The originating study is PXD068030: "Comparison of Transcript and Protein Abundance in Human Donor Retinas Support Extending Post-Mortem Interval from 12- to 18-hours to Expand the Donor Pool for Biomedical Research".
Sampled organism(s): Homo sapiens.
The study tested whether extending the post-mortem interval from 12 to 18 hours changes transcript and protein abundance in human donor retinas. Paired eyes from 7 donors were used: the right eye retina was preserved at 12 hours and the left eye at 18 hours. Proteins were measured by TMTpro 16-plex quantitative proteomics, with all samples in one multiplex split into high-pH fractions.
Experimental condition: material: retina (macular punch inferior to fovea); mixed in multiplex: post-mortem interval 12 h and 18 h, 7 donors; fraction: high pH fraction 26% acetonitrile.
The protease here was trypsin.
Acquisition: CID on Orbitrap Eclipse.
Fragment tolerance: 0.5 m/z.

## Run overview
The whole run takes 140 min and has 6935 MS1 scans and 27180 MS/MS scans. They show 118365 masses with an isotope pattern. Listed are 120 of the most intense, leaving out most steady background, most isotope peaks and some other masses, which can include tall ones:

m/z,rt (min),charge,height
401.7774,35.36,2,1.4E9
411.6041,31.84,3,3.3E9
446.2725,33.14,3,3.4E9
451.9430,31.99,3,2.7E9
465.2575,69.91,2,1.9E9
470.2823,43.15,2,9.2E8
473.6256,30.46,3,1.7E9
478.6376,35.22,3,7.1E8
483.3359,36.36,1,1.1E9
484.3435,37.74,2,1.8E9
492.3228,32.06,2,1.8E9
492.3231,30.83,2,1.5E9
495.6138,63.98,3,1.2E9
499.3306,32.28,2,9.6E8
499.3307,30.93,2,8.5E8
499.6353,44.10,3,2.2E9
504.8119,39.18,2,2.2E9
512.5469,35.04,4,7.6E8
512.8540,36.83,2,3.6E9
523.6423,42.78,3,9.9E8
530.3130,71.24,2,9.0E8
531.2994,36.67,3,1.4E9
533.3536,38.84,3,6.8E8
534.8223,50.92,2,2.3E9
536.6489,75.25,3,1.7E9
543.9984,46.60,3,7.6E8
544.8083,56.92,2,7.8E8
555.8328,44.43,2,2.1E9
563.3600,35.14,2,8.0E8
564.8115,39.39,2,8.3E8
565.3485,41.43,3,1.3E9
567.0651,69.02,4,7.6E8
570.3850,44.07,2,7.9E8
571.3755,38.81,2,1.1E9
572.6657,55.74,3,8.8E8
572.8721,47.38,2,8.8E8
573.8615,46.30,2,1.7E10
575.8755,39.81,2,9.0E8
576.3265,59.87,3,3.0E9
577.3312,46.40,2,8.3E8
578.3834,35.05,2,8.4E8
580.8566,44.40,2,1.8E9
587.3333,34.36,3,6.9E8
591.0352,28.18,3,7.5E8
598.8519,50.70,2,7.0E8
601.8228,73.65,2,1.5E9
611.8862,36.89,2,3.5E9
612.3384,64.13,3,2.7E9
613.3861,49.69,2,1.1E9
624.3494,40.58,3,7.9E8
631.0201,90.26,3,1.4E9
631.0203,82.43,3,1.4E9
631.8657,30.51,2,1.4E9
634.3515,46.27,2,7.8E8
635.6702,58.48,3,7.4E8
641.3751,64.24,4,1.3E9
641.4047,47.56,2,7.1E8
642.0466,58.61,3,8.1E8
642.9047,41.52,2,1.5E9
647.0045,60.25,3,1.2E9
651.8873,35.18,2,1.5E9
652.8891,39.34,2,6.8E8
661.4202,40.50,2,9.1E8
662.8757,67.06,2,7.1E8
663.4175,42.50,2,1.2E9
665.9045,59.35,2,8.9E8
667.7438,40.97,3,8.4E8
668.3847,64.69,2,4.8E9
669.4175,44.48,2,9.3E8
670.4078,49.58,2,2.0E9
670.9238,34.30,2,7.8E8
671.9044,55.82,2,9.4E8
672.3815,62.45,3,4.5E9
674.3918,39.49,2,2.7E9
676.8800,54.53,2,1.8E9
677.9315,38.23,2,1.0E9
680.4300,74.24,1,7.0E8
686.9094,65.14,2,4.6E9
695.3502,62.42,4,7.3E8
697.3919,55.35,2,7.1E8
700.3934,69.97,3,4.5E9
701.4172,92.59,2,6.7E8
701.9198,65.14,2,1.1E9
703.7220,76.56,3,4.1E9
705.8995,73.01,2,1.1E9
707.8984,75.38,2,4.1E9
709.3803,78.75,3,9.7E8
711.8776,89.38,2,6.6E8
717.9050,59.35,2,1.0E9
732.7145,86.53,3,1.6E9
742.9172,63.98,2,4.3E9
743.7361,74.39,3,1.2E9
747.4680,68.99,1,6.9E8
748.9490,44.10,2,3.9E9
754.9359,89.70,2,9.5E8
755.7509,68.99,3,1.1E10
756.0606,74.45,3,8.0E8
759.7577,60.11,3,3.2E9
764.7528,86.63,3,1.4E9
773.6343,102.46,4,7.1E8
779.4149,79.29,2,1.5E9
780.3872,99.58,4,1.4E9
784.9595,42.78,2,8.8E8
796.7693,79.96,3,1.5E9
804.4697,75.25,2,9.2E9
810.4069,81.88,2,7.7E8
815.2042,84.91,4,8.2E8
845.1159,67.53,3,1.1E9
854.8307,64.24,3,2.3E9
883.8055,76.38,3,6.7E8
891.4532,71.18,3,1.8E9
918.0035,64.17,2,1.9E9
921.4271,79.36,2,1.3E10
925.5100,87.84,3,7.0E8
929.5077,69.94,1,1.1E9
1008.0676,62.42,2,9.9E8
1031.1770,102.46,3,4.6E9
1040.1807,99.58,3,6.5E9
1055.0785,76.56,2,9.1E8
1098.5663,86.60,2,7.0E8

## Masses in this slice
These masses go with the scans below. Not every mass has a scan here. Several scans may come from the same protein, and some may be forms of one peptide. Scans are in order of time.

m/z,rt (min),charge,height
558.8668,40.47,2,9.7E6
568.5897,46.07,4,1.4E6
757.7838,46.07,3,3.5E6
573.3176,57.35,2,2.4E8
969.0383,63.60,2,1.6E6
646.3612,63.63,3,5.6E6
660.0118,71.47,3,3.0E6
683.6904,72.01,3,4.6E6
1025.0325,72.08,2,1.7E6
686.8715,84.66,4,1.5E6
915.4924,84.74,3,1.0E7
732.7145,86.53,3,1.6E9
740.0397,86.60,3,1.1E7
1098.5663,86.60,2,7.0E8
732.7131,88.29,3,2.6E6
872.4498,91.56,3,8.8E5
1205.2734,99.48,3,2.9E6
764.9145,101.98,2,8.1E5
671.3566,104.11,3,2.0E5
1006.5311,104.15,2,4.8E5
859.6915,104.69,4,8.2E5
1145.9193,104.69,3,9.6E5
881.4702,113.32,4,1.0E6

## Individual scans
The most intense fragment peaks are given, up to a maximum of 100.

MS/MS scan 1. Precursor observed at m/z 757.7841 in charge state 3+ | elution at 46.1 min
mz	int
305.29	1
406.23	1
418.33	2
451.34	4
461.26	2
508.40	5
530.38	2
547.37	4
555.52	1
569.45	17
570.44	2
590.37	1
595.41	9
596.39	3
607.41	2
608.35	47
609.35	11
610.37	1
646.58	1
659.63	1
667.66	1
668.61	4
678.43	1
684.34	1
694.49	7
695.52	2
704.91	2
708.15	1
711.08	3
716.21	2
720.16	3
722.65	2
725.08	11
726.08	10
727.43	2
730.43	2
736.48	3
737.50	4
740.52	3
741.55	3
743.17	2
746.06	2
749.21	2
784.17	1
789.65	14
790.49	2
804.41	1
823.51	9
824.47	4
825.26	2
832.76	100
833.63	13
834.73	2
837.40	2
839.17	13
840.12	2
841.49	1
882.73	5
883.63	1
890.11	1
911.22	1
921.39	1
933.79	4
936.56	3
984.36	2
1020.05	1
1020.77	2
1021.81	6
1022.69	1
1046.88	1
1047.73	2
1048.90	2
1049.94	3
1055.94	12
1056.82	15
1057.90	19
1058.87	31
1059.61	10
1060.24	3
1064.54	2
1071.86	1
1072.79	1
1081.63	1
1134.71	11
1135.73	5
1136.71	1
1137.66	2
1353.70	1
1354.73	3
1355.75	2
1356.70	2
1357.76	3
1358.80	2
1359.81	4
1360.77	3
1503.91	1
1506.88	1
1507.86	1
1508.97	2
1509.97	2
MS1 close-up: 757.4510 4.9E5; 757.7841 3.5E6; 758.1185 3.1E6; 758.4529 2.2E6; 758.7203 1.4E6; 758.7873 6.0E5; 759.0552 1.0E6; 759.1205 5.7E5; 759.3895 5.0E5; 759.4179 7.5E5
Sequence: (+304.21)-TSDPK(+304.21)PTIEVSGK(+304.21) 99%
Source protein: Glutathione reductase, mitochondrial (GSR, P00390)
What each peak is: 832.76 = y10^2+, 608.35 = b3, 569.45 = b5^2+, 789.65 = b9^2+, 839.17 = b10^2+, 609.35 = b3 isotope, 1134.71 = y8, 725.08 = b8^2+, 595.41 = y3, 823.51 = y5, 694.49 = y4, 1135.73 = y8 isotope, 508.40 = y2, 882.73 = b11^2+, 824.47 = y5 isotope, 668.61 = b7^2+, 933.79 = y12^2+, 451.34 = y1, 936.56 = y6, 596.39 = y3 isotope, 695.52 = y4 isotope

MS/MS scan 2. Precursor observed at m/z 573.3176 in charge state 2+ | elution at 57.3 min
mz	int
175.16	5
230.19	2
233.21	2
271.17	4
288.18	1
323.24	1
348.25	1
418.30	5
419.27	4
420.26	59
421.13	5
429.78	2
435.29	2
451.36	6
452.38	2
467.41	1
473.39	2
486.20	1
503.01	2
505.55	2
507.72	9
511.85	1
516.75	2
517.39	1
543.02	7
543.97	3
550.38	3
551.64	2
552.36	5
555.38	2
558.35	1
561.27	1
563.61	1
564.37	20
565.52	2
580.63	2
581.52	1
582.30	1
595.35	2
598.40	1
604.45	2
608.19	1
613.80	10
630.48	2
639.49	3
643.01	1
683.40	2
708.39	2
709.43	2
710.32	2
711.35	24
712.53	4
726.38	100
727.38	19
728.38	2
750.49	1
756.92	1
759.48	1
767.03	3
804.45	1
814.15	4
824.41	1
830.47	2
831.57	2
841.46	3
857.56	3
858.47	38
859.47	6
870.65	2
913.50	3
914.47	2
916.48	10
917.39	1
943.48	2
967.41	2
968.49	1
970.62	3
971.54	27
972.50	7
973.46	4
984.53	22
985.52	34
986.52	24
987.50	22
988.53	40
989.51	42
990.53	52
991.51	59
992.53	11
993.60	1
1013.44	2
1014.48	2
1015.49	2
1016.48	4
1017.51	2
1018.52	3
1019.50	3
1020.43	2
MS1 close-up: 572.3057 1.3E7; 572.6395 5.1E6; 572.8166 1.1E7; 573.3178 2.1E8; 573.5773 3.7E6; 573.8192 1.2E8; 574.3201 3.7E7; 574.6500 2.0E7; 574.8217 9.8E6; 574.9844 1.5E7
Sequence: (+304.21)-DSGFFLR 99%
Source protein: Retinaldehyde-binding protein 1 (RLBP1, P12271)
What each peak is: 726.38 = y6, 420.26 = b1, 858.47 = b5, 971.54 = b6, 711.35 = b4, 727.38 = y6 isotope, 972.50 = b6 isotope, 859.47 = b5 isotope, 175.16 = y1, 418.30 = y3-NH3, 421.13 = b1 isotope, 712.53 = b4 isotope, 271.17 = y2-NH3, 639.49 = y5, 830.47 = a5

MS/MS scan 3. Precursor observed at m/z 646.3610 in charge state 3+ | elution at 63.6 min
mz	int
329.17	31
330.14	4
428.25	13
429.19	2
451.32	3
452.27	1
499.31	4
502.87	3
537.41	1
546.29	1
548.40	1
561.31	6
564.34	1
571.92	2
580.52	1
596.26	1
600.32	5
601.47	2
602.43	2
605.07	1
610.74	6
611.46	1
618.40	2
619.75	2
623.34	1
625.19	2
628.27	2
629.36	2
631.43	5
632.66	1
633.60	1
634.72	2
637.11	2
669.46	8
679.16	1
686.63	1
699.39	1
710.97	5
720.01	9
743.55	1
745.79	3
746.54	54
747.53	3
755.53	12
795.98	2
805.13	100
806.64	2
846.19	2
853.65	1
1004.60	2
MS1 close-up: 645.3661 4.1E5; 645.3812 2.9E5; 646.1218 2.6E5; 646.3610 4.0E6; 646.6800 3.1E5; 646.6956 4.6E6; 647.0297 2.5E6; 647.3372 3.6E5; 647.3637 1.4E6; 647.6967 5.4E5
Sequence: (+304.21)-TLSGLEVSM(+15.99)VTAVPGR 90%
Source protein: Glutathione reductase, mitochondrial (GSR, P00390)
What each peak is: 805.13 = b13^2+, 746.54 = b12-H2O^2+, 329.17 = y3, 428.25 = y4, 755.53 = b12^2+, 720.01 = b11^2+, 669.46 = b10^2+, 710.97 = b11-H2O^2+, 600.32 = y6, 499.31 = y5, 1004.60 = b7, 795.98 = b13-H2O^2+, 429.19 = y4 isotope, 601.47 = y6 isotope

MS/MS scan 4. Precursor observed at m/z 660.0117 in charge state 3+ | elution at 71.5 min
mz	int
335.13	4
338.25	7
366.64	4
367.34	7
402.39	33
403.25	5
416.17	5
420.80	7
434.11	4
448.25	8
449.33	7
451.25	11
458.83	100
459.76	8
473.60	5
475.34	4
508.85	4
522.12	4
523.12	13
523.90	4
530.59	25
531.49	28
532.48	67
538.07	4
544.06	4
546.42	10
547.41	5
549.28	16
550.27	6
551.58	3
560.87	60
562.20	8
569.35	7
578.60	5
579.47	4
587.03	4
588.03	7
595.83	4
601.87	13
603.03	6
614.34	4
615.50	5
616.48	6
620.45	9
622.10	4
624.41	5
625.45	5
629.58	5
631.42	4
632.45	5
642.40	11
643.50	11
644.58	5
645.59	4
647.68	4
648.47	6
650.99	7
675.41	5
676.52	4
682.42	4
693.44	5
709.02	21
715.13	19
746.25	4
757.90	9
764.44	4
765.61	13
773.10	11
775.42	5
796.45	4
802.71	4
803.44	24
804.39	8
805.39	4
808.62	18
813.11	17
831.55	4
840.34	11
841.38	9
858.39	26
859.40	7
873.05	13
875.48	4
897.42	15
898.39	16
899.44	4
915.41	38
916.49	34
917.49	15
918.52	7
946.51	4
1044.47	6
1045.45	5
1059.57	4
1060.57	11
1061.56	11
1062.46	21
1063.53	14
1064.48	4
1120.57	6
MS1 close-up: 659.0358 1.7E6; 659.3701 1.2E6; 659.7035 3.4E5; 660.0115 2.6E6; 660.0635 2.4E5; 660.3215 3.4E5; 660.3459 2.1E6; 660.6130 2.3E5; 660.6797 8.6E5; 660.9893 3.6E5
Sequence: (+304.21)-AVAEQLFGPQAQAENT 99%
Source protein: Retinaldehyde-binding protein 1 (RLBP1, P12271)
What each peak is: 458.83 = b6^2+, 532.48 = b7^2+, 560.87 = b8^2+, 915.41 = y9, 402.39 = b5^2+, 858.39 = y8, 803.44 = b5, 709.02 = b11^2+, 1062.46 = y10, 808.62 = b13^2+, 897.42 = y9-H2O, 873.05 = b14^2+, 773.10 = b12^2+, 840.34 = y8-H2O, 546.42 = b3, 804.39 = b5 isotope, 562.20 = y5, 859.40 = y8 isotope, 1120.57 = b8, 675.41 = b4, 416.17 = y4-H2O, 547.41 = b3 isotope, 434.11 = y4, 475.34 = b2

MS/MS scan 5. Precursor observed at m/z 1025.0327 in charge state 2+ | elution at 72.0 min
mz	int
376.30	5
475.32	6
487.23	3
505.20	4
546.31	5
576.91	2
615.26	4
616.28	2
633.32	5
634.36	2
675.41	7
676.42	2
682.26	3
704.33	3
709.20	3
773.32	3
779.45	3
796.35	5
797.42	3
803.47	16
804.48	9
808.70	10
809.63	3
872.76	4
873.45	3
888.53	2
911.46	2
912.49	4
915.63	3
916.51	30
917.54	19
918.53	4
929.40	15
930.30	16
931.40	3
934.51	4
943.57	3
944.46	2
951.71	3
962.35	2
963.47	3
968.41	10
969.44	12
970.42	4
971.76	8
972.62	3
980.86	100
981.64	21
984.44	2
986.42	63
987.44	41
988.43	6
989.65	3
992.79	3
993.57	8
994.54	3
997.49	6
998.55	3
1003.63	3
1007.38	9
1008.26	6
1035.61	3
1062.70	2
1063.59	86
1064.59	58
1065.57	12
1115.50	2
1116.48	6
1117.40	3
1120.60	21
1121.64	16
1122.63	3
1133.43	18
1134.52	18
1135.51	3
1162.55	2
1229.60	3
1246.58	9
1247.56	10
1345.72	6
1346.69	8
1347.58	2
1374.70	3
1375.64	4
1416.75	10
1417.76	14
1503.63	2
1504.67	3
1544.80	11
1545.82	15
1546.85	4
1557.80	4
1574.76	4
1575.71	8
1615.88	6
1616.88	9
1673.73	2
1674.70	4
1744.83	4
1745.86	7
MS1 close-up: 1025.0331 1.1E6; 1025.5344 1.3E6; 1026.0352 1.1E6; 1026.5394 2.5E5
Against scan 4, this peptide measures about 71.04 Da heavier. Shared peaks include that scan's b2, b3, b4, b5 and b8. Moved by the same mass: that scan's y4 to 505.20 (y5 here), y5 to 633.32 (y6 here), y8 to 929.40 (y9 here), y9 to 986.42 (y10 here), y10 to 1133.43 (y11 here).
Sequence: (+304.21)-AVAEQLFGPQAQAENTA 99%
Source protein: Retinaldehyde-binding protein 1 (RLBP1, P12271)
What each peak is: 1063.59 = b7, 986.42 = y10, 1064.59 = b7 isotope, 987.44 = y10 isotope, 916.51 = b6, 1120.60 = b8, 917.54 = b6 isotope, 1133.43 = y11, 1121.64 = b8 isotope, 803.47 = b5, 929.40 = y9, 969.44 = y10-NH3, 1544.80 = b12, 1416.75 = b11, 968.41 = y10-H2O, 1246.58 = y12, 804.48 = b5 isotope, 675.41 = b4, 475.32 = b2, 1615.88 = b13, 1345.72 = b10, 1116.48 = y11-NH3, 376.30 = b1, 633.32 = y6, 546.31 = b3, 1744.83 = b14, 1574.76 = y15, 970.42 = y10-NH3 isotope, 505.20 = y5, 615.26 = y6-H2O, 704.33 = y7, 1374.70 = y13, 1117.40 = y11-NH3 isotope, 487.23 = y5-H2O, 1229.60 = y12-NH3, 1035.61 = a7, 1115.50 = y11-H2O, 888.53 = a6, 634.36 = y6 isotope, 676.42 = b4 isotope, 1673.73 = y16, 911.46 = y9-H2O, 1503.63 = y14

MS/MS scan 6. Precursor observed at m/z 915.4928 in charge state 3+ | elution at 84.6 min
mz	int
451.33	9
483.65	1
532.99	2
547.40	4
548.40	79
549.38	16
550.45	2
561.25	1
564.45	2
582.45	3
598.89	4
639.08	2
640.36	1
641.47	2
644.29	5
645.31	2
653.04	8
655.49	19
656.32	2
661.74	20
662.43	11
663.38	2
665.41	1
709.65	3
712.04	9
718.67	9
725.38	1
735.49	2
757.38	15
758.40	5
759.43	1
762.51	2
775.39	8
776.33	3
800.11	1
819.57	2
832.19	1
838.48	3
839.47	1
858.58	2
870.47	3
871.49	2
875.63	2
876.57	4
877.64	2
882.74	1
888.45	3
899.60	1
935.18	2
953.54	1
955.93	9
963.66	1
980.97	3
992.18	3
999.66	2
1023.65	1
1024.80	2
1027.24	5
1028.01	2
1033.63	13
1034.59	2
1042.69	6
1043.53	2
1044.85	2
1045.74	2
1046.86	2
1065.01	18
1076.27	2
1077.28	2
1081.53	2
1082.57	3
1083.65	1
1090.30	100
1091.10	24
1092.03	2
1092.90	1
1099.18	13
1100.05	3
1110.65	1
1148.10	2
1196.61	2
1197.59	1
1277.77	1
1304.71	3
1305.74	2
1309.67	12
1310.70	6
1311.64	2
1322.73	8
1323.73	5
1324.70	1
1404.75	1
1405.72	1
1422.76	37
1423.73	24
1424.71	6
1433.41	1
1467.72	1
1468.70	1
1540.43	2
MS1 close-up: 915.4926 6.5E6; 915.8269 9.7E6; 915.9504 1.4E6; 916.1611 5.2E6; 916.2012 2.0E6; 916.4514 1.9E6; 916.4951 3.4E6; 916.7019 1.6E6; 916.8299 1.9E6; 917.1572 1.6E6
Sequence: (+304.21)-YQEIDENILPSDFGGTLPK(+304.21) 99%
Source protein: Retinaldehyde-binding protein 1 (RLBP1, P12271)
What each peak is: 1090.30 = b17-H2O^2+, 548.40 = y2, 1422.76 = b9, 1423.73 = b9 isotope, 661.74 = y10^2+, 655.49 = b8^2+, 549.38 = y2 isotope, 1099.18 = b17^2+, 1033.63 = b16-H2O^2+, 1309.67 = b8, 712.04 = b9^2+, 718.67 = y11^2+, 451.33 = y1, 775.39 = y12^2+, 1322.73 = y10, 653.04 = y10-H2O^2+, 1310.70 = b8 isotope, 1042.69 = b16^2+, 1323.73 = y10 isotope, 876.57 = y6, 838.48 = b4, 1082.57 = b6, 992.18 = b15^2+, 1304.71 = y10-H2O, 819.57 = y5, 762.51 = y4, 1305.74 = y10-H2O isotope, 877.64 = y6 isotope, 839.47 = b4 isotope, 1083.65 = b6 isotope

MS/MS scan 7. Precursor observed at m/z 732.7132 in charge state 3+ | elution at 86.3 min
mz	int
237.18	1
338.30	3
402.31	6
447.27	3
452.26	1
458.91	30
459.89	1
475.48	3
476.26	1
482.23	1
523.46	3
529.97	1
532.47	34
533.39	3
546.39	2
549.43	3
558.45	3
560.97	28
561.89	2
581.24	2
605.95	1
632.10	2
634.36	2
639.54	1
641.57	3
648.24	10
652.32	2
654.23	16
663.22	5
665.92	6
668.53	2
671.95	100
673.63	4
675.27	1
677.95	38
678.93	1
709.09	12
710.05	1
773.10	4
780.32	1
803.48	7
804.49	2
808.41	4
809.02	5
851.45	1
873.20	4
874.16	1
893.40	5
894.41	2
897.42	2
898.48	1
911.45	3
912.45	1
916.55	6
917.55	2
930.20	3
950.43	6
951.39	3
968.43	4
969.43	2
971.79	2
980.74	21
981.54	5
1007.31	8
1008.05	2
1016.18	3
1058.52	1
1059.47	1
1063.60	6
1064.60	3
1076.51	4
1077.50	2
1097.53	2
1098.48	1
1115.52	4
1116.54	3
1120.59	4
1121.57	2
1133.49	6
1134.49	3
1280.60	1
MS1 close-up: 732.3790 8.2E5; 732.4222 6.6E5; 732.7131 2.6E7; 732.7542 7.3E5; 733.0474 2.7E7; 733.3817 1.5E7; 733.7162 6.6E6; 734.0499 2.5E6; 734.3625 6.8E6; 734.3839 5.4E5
Against scan 5, the neutral mass is about 147.07 Da heavier. Recurring here: that scan's b5, b6, b7 and b8. Moved by the same mass: that scan's y5 to 652.32 (y6 here), y9 to 1076.51 (y10 here), y10 to 1133.49 (y11 here), y11 to 1280.60 (y12 here).
Sequence: (+304.21)-AVAEQLFGPQAQAENTAF 90%
Source protein: Retinaldehyde-binding protein 1 (RLBP1, P12271)
What each peak is: 532.47 = b7^2+, 458.91 = b6^2+, 560.97 = b8^2+, 980.74 = b16^2+, 709.09 = b11^2+, 1007.31 = b17-H2O^2+, 803.48 = b5, 1063.60 = b7, 916.55 = b6, 1133.49 = y11, 773.10 = b12^2+, 808.41 = b13^2+, 1076.51 = y10, 1120.59 = b8, 1115.52 = y11-H2O, 1134.49 = y11 isotope, 1064.60 = b7 isotope, 1016.18 = b17^2+, 447.27 = a2, 634.36 = y6-H2O, 804.49 = b5 isotope, 917.55 = b6 isotope, 1077.50 = y10 isotope, 652.32 = y6, 1121.57 = b8 isotope, 1280.60 = y12

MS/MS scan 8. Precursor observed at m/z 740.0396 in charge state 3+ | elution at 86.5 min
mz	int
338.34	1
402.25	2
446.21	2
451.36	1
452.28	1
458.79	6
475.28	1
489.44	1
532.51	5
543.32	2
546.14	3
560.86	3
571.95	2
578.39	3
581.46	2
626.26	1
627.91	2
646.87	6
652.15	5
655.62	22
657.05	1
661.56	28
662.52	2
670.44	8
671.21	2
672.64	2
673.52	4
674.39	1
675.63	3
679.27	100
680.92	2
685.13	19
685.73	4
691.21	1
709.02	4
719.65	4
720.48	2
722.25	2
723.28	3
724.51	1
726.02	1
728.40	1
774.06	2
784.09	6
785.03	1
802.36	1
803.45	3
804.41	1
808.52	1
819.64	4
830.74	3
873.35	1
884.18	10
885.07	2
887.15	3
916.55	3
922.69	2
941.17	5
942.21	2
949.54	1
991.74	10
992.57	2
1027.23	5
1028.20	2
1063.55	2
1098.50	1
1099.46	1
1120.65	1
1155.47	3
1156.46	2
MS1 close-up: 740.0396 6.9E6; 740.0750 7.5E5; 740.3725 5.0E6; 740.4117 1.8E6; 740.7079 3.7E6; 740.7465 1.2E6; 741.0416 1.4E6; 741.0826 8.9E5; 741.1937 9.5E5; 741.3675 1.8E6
Sequence: (+304.21)-AVAEQLFGPQAQAENTAF, carrying a sodium ion in place of a proton (+21.982 Da) at an undetermined site 40%
Source protein: Retinaldehyde-binding protein 1 (RLBP1, P12271), if the peptide is right
What each peak is: 991.74 = b16^2+, 884.18 = b14^2+, 941.17 = b15^2+, 1027.23 = b17^2+, 673.52 = b10^2+, 709.02 = b11^2+, 803.45 = b5, 1155.47 = y11, 916.55 = b6, 1063.55 = b7, 1156.46 = y11 isotope, 804.41 = b5 isotope

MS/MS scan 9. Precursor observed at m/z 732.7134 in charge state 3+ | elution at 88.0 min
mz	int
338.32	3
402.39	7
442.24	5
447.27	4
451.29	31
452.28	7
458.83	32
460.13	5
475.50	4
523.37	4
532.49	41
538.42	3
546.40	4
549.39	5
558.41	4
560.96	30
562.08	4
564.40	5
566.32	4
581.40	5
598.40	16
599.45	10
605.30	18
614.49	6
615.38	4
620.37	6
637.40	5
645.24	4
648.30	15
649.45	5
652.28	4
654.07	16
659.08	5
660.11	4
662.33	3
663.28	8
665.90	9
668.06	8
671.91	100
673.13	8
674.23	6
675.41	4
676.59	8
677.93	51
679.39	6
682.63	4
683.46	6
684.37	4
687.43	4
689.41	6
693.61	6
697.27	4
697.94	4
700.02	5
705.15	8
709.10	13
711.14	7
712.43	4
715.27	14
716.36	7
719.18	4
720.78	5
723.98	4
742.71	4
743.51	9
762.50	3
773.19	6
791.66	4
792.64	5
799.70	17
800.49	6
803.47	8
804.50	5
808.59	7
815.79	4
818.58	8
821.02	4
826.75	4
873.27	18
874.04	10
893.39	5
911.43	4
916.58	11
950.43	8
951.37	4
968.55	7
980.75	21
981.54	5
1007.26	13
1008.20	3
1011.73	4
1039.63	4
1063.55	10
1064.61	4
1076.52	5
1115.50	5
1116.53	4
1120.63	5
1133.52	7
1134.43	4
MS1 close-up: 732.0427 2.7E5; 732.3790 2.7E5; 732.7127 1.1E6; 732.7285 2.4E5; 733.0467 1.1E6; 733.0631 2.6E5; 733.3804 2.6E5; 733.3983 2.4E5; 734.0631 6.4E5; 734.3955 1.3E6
The same precursor as scan 7, but 2 min later. The peaks in common include scan 7's b7^2+, b8, b8^2+, b11^2+, b16^2+, y6, y10 and y11.
Sequence: (+304.21)-AVAEQLFGPQAQAENTAF 90%
Source protein: Retinaldehyde-binding protein 1 (RLBP1, P12271)
What each peak is: 532.49 = b7^2+, 458.83 = b6^2+, 560.96 = b8^2+, 980.75 = b16^2+, 873.27 = b14^2+, 799.70 = b13-H2O^2+, 709.10 = b11^2+, 1007.26 = b17-H2O^2+, 916.58 = b6, 1063.55 = b7, 803.47 = b5, 1133.52 = y11, 1076.52 = y10, 1120.63 = b8, 581.40 = y5, 804.50 = b5 isotope, 1134.43 = y11 isotope, 1064.61 = b7 isotope, 652.28 = y6, 546.40 = b3

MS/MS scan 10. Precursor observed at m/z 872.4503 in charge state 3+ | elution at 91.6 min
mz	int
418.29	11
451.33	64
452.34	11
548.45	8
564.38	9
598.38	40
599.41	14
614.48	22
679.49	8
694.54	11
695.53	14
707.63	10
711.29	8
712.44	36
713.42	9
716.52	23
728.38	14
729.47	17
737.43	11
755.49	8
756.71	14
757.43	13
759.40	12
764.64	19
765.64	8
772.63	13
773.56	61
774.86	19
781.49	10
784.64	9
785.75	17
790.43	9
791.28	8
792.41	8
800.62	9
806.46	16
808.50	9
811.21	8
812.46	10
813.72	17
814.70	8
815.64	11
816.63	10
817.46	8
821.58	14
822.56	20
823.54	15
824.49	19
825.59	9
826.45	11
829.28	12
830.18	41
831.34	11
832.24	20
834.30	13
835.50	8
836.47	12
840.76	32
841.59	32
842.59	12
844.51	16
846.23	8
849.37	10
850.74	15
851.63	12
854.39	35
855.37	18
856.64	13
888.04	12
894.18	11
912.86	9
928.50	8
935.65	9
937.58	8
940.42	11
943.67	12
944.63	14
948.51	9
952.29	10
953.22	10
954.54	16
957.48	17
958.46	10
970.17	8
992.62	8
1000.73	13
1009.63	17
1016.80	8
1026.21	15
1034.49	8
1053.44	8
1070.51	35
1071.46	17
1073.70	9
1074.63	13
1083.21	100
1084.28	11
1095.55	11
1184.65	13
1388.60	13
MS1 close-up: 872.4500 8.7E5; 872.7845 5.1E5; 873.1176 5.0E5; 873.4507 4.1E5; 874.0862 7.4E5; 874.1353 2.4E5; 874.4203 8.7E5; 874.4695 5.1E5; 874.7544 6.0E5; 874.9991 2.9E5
Sequence: LLENEETQINGFC(+57.02)IIENFK(+304.21) 99%
Source protein: Retinaldehyde-binding protein 1 (RLBP1, P12271)
What each peak is: 1083.21 = b18^2+, 451.33 = y1, 773.56 = y10^2+, 830.18 = y11^2+, 598.38 = y2, 712.44 = y3, 1070.51 = b9, 841.59 = y4, 716.52 = y9^2+, 774.86 = b13^2+, 824.49 = y4-NH3, 1071.46 = b9 isotope, 957.48 = b8, 954.54 = y5, 944.63 = y13^2+, 728.38 = b6, 1388.60 = b12, 1184.65 = b10, 888.04 = b15^2+, 842.59 = y4 isotope, 452.34 = y1 isotope, 894.18 = y12^2+, 940.42 = b8-NH3, 958.46 = b8 isotope, 713.42 = y3 isotope, 825.59 = y4-NH3 isotope, 1073.70 = y15^2+, 937.58 = y5-NH3, 711.29 = b6-NH3, 1053.44 = b9-NH3

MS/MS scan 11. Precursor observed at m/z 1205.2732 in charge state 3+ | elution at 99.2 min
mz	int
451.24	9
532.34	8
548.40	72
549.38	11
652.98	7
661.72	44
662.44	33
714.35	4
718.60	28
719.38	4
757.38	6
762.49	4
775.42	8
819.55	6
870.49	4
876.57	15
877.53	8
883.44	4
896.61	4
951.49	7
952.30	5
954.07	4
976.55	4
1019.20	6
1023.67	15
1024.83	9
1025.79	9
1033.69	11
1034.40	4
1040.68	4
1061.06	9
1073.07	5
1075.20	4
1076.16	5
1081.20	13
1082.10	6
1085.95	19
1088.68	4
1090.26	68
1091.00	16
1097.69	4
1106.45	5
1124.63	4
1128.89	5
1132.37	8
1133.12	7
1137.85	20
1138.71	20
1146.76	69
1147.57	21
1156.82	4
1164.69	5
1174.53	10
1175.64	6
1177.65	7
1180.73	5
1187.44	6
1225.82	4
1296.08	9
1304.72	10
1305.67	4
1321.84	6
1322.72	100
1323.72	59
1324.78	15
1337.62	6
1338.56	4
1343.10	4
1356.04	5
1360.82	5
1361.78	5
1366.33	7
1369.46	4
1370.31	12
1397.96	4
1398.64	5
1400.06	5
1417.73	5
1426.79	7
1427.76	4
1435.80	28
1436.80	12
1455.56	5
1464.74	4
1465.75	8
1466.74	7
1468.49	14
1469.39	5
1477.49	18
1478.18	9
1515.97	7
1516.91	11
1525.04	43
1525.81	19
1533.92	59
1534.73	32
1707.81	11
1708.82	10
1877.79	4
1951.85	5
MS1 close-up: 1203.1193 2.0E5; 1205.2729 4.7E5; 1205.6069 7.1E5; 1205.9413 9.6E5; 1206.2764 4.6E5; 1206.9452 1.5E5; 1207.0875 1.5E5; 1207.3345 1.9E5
Relative to scan 6, the neutral mass is about 869.34 Da heavier. Recurring here: scan 6's y1, y2, y4, y5, y6, y10, y11^2+ and y12^2+. Shifted by that mass, divided by the ion's charge: scan 6's b4 to 1707.81 (b15 here), b6 to 1951.85 (b17 here), b8^2+ to 1090.26 (b19^2+ here), b9^2+ to 1146.76 (b20^2+ here), b15^2+ to 1426.79 (b26^2+ here).
Sequence: VFVHGDDLSGFYQEIDENILPSDFGGTLPK(+304.21) 99%
Source protein: Retinaldehyde-binding protein 1 (RLBP1, P12271)
What each peak is: 1322.72 = y10, 548.40 = y2, 1146.76 = b20^2+, 1090.26 = b19^2+, 1323.72 = y10 isotope, 1533.92 = b28^2+, 661.72 = y3 or y10^2+, 1435.80 = y11, 718.60 = y11^2+, 1137.85 = b20-H2O^2+, 1477.49 = b27^2+, 1023.67 = y7, 876.57 = y6, 1081.20 = b19-H2O^2+, 1436.80 = y11 isotope, 549.38 = y2 isotope, 1707.81 = b15, 1033.69 = b18^2+, 1708.82 = b15 isotope, 1304.72 = y10-H2O, 1174.53 = b11, 451.24 = y1, 1024.83 = y7 isotope, 1296.08 = b23^2+, 775.42 = y12^2+, 1465.75 = b13, 877.53 = y6 isotope, 1366.33 = y22^2+, 1426.79 = b26^2+, 1466.74 = b13 isotope, 1337.62 = b12, 819.55 = y5, 1175.64 = b11 isotope, 1951.85 = b17, 954.07 = y15^2+, 883.44 = b8, 1225.82 = y9, 976.55 = b17^2+, 762.49 = y4, 1075.20 = y17^2+, 896.61 = y14^2+, 1338.56 = b12 isotope

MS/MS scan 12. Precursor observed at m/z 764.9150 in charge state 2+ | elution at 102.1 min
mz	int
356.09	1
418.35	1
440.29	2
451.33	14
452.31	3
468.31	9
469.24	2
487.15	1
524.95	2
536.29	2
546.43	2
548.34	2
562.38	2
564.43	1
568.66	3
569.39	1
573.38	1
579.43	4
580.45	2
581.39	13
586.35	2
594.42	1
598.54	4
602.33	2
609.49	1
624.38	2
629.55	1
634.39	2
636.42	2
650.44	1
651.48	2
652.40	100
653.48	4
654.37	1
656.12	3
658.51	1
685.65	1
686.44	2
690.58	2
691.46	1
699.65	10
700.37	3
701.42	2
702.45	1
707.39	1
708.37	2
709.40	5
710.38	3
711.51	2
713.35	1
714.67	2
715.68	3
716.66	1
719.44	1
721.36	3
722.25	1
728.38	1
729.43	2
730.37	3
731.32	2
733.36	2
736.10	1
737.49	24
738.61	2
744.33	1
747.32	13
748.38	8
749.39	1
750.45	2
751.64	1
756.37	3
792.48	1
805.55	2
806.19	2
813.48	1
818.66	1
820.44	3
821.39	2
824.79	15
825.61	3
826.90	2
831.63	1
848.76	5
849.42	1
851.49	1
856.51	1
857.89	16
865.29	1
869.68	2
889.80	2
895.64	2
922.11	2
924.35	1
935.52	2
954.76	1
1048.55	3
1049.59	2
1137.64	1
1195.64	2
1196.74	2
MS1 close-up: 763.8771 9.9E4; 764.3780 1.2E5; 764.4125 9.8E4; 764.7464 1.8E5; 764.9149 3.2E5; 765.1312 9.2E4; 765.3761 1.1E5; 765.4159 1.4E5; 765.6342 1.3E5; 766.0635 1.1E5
Sequence: (+304.21)-LQYPELFDSL 80%
Source protein: Retinaldehyde-binding protein 1 (RLBP1, P12271), if the peptide is right
What each peak is: 709.40 = b3, 820.44 = y7, 1048.55 = b6

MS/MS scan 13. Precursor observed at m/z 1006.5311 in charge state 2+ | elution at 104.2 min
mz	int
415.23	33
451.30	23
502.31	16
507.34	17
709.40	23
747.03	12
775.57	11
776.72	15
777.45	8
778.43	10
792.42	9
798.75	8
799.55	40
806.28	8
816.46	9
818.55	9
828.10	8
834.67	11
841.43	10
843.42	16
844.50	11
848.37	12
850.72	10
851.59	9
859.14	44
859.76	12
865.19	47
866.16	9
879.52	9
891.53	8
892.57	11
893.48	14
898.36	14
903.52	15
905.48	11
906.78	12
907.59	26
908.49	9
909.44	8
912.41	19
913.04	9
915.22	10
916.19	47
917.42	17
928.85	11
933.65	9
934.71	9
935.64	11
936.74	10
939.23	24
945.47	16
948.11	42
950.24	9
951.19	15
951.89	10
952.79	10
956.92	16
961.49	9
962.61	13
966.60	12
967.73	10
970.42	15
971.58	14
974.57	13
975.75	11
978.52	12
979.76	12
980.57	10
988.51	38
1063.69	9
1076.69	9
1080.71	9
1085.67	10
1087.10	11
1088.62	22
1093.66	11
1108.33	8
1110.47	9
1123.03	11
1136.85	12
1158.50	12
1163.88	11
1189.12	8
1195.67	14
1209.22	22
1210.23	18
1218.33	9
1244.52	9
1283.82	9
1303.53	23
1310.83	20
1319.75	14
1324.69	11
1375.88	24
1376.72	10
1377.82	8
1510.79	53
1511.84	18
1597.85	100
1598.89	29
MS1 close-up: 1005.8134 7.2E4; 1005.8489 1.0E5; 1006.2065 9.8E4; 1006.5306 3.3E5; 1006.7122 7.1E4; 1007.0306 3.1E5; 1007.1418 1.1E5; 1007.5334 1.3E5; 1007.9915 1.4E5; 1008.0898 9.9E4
Sequence: (+304.21)-LQYPELFDSLSPEAV 99%
Source protein: Retinaldehyde-binding protein 1 (RLBP1, P12271)
What each peak is: 1597.85 = b11, 1510.79 = b10, 415.23 = y4, 1598.89 = b11 isotope, 907.59 = a5, 709.40 = b3, 1303.53 = y12, 1511.84 = b10 isotope, 502.31 = y5, 1195.67 = b7, 935.64 = b5, 778.43 = a4

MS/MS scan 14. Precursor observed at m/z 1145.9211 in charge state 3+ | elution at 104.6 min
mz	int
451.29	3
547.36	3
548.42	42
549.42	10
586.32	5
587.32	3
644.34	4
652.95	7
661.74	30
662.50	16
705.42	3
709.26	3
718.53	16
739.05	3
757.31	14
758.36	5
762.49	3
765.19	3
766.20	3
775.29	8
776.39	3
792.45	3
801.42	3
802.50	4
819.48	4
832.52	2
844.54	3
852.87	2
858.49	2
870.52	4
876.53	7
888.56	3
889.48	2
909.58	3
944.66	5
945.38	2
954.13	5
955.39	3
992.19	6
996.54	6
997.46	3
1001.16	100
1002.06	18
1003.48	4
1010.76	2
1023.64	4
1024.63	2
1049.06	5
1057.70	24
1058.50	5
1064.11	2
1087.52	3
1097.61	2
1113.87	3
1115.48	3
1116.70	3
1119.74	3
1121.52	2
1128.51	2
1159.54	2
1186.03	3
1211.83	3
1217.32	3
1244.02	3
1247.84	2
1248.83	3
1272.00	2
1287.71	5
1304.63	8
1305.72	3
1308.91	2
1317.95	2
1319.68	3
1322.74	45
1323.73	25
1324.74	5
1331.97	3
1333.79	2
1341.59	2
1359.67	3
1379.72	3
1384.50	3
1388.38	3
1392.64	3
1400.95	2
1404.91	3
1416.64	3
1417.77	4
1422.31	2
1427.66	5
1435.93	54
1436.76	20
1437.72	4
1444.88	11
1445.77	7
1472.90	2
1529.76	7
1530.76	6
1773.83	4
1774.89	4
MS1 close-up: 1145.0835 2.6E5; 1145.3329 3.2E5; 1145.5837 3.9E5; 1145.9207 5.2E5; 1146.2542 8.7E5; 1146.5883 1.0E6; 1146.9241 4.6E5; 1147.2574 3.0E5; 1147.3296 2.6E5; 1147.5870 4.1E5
Compared with scan 11, this peptide measures about 178.06 Da lighter. The peaks in common include scan 11's y4, y5, y6, y7, y10, y11, y11^2+ and y15^2+. Shifted by that mass: that scan's b8 to 705.42 (b4 here), b11 to 996.54 (b7 here), b12 to 1159.54 (b8 here), b13 to 1287.71 (b9 here), b15 to 1529.76 (b11 here).
Sequence: (+304.21)-GDDLSGFYQEIDENILPSDFGGTLPK(+304.21) 99%
Source protein: Retinaldehyde-binding protein 1 (RLBP1, P12271)
What each peak is: 1001.16 = b15^2+, 1435.93 = y11, 1322.74 = y10, 548.42 = y2, 661.74 = y10^2+ or y3, 1323.73 = y10 isotope, 1057.70 = b16^2+, 1436.76 = y11 isotope, 718.53 = y11^2+, 1444.88 = b24^2+, 549.42 = y2 isotope, 1529.76 = b11, 876.53 = y6, 996.54 = b7, 1530.76 = b11 isotope, 954.13 = y15^2+, 1287.71 = b9, 802.50 = y5-NH3, 1773.83 = b13, 1023.64 = y7, 1774.89 = b13 isotope, 819.48 = y5, 1416.64 = b10, 792.45 = b5, 451.29 = y1, 997.46 = b7 isotope, 705.42 = b4, 762.49 = y4, 1159.54 = b8, 1024.63 = y7 isotope, 1010.76 = y16^2+

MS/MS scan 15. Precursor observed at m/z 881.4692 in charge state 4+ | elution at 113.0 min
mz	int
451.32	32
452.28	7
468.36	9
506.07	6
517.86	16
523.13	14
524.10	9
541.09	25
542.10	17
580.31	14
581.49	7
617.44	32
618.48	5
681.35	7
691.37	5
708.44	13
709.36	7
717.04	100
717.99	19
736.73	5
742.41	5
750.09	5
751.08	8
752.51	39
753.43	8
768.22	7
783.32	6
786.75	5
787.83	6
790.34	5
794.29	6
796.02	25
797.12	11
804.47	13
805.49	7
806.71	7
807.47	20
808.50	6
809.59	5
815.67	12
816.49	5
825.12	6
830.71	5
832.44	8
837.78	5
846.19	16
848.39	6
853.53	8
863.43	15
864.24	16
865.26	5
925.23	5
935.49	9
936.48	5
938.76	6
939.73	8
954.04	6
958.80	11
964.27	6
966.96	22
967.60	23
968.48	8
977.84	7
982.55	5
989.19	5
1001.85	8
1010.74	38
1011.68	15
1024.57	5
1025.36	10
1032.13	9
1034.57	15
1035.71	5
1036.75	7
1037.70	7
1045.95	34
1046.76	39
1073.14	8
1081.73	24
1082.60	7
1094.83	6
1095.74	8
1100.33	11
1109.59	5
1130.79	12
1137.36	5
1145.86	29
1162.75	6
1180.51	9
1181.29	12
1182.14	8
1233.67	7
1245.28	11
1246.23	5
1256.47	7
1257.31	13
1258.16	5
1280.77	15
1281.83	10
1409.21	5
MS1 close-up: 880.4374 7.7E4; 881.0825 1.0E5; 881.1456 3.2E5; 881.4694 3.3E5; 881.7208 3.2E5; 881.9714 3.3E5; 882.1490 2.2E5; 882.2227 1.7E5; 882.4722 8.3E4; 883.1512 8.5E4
Sequence: no confident match

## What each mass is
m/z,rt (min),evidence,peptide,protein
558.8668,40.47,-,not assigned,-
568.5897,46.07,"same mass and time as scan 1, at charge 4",(+304.21)-TSDPK(+304.21)PTIEVSGK(+304.21),GSR
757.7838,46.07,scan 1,(+304.21)-TSDPK(+304.21)PTIEVSGK(+304.21),GSR
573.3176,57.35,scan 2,(+304.21)-DSGFFLR,RLBP1
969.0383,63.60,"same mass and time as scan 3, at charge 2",(+304.21)-TLSGLEVSM(+15.99)VTAVPGR,GSR
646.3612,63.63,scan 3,(+304.21)-TLSGLEVSM(+15.99)VTAVPGR,GSR
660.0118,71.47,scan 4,(+304.21)-AVAEQLFGPQAQAENT,RLBP1
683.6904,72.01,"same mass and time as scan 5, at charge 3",(+304.21)-AVAEQLFGPQAQAENTA,RLBP1
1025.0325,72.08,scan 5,(+304.21)-AVAEQLFGPQAQAENTA,RLBP1
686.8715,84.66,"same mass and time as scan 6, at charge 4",(+304.21)-YQEIDENILPSDFGGTLPK(+304.21),RLBP1
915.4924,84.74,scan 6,(+304.21)-YQEIDENILPSDFGGTLPK(+304.21),RLBP1
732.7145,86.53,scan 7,(+304.21)-AVAEQLFGPQAQAENTAF,RLBP1
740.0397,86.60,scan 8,(+304.21)-AVAEQLFGPQAQAENTAF + a sodium ion in place of a proton (+21.982 Da) (site open) (only a guess),"RLBP1, if the peptide is right"
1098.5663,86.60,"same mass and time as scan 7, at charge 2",(+304.21)-AVAEQLFGPQAQAENTAF,RLBP1
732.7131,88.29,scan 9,(+304.21)-AVAEQLFGPQAQAENTAF,RLBP1
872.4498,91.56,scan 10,LLENEETQINGFC(+57.02)IIENFK(+304.21),RLBP1
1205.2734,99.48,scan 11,VFVHGDDLSGFYQEIDENILPSDFGGTLPK(+304.21),RLBP1
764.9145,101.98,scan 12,(+304.21)-LQYPELFDSL (uncertain),"RLBP1, if the peptide is right"
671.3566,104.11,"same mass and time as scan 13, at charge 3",(+304.21)-LQYPELFDSLSPEAV,RLBP1
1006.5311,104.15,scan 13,(+304.21)-LQYPELFDSLSPEAV,RLBP1
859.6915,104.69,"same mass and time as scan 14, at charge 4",(+304.21)-GDDLSGFYQEIDENILPSDFGGTLPK(+304.21),RLBP1
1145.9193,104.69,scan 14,(+304.21)-GDDLSGFYQEIDENILPSDFGGTLPK(+304.21),RLBP1
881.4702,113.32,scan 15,not assigned,-

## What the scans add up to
- Scans 1 and 3: 2 peptides of Glutathione reductase, mitochondrial (GSR, P00390). These scans cover residues 177-189 and 301-316 of its 522 residues.
- Scans 2, 4, 5, 6, 7, 9, 10, 11, 13 and 14: 9 peptides of Retinaldehyde-binding protein 1 (RLBP1, P12271). These scans cover residues 92-98, 122-136, 187-205, 266-295 and 300-317 of its 317 residues. Scans 8 and 12 may belong here too.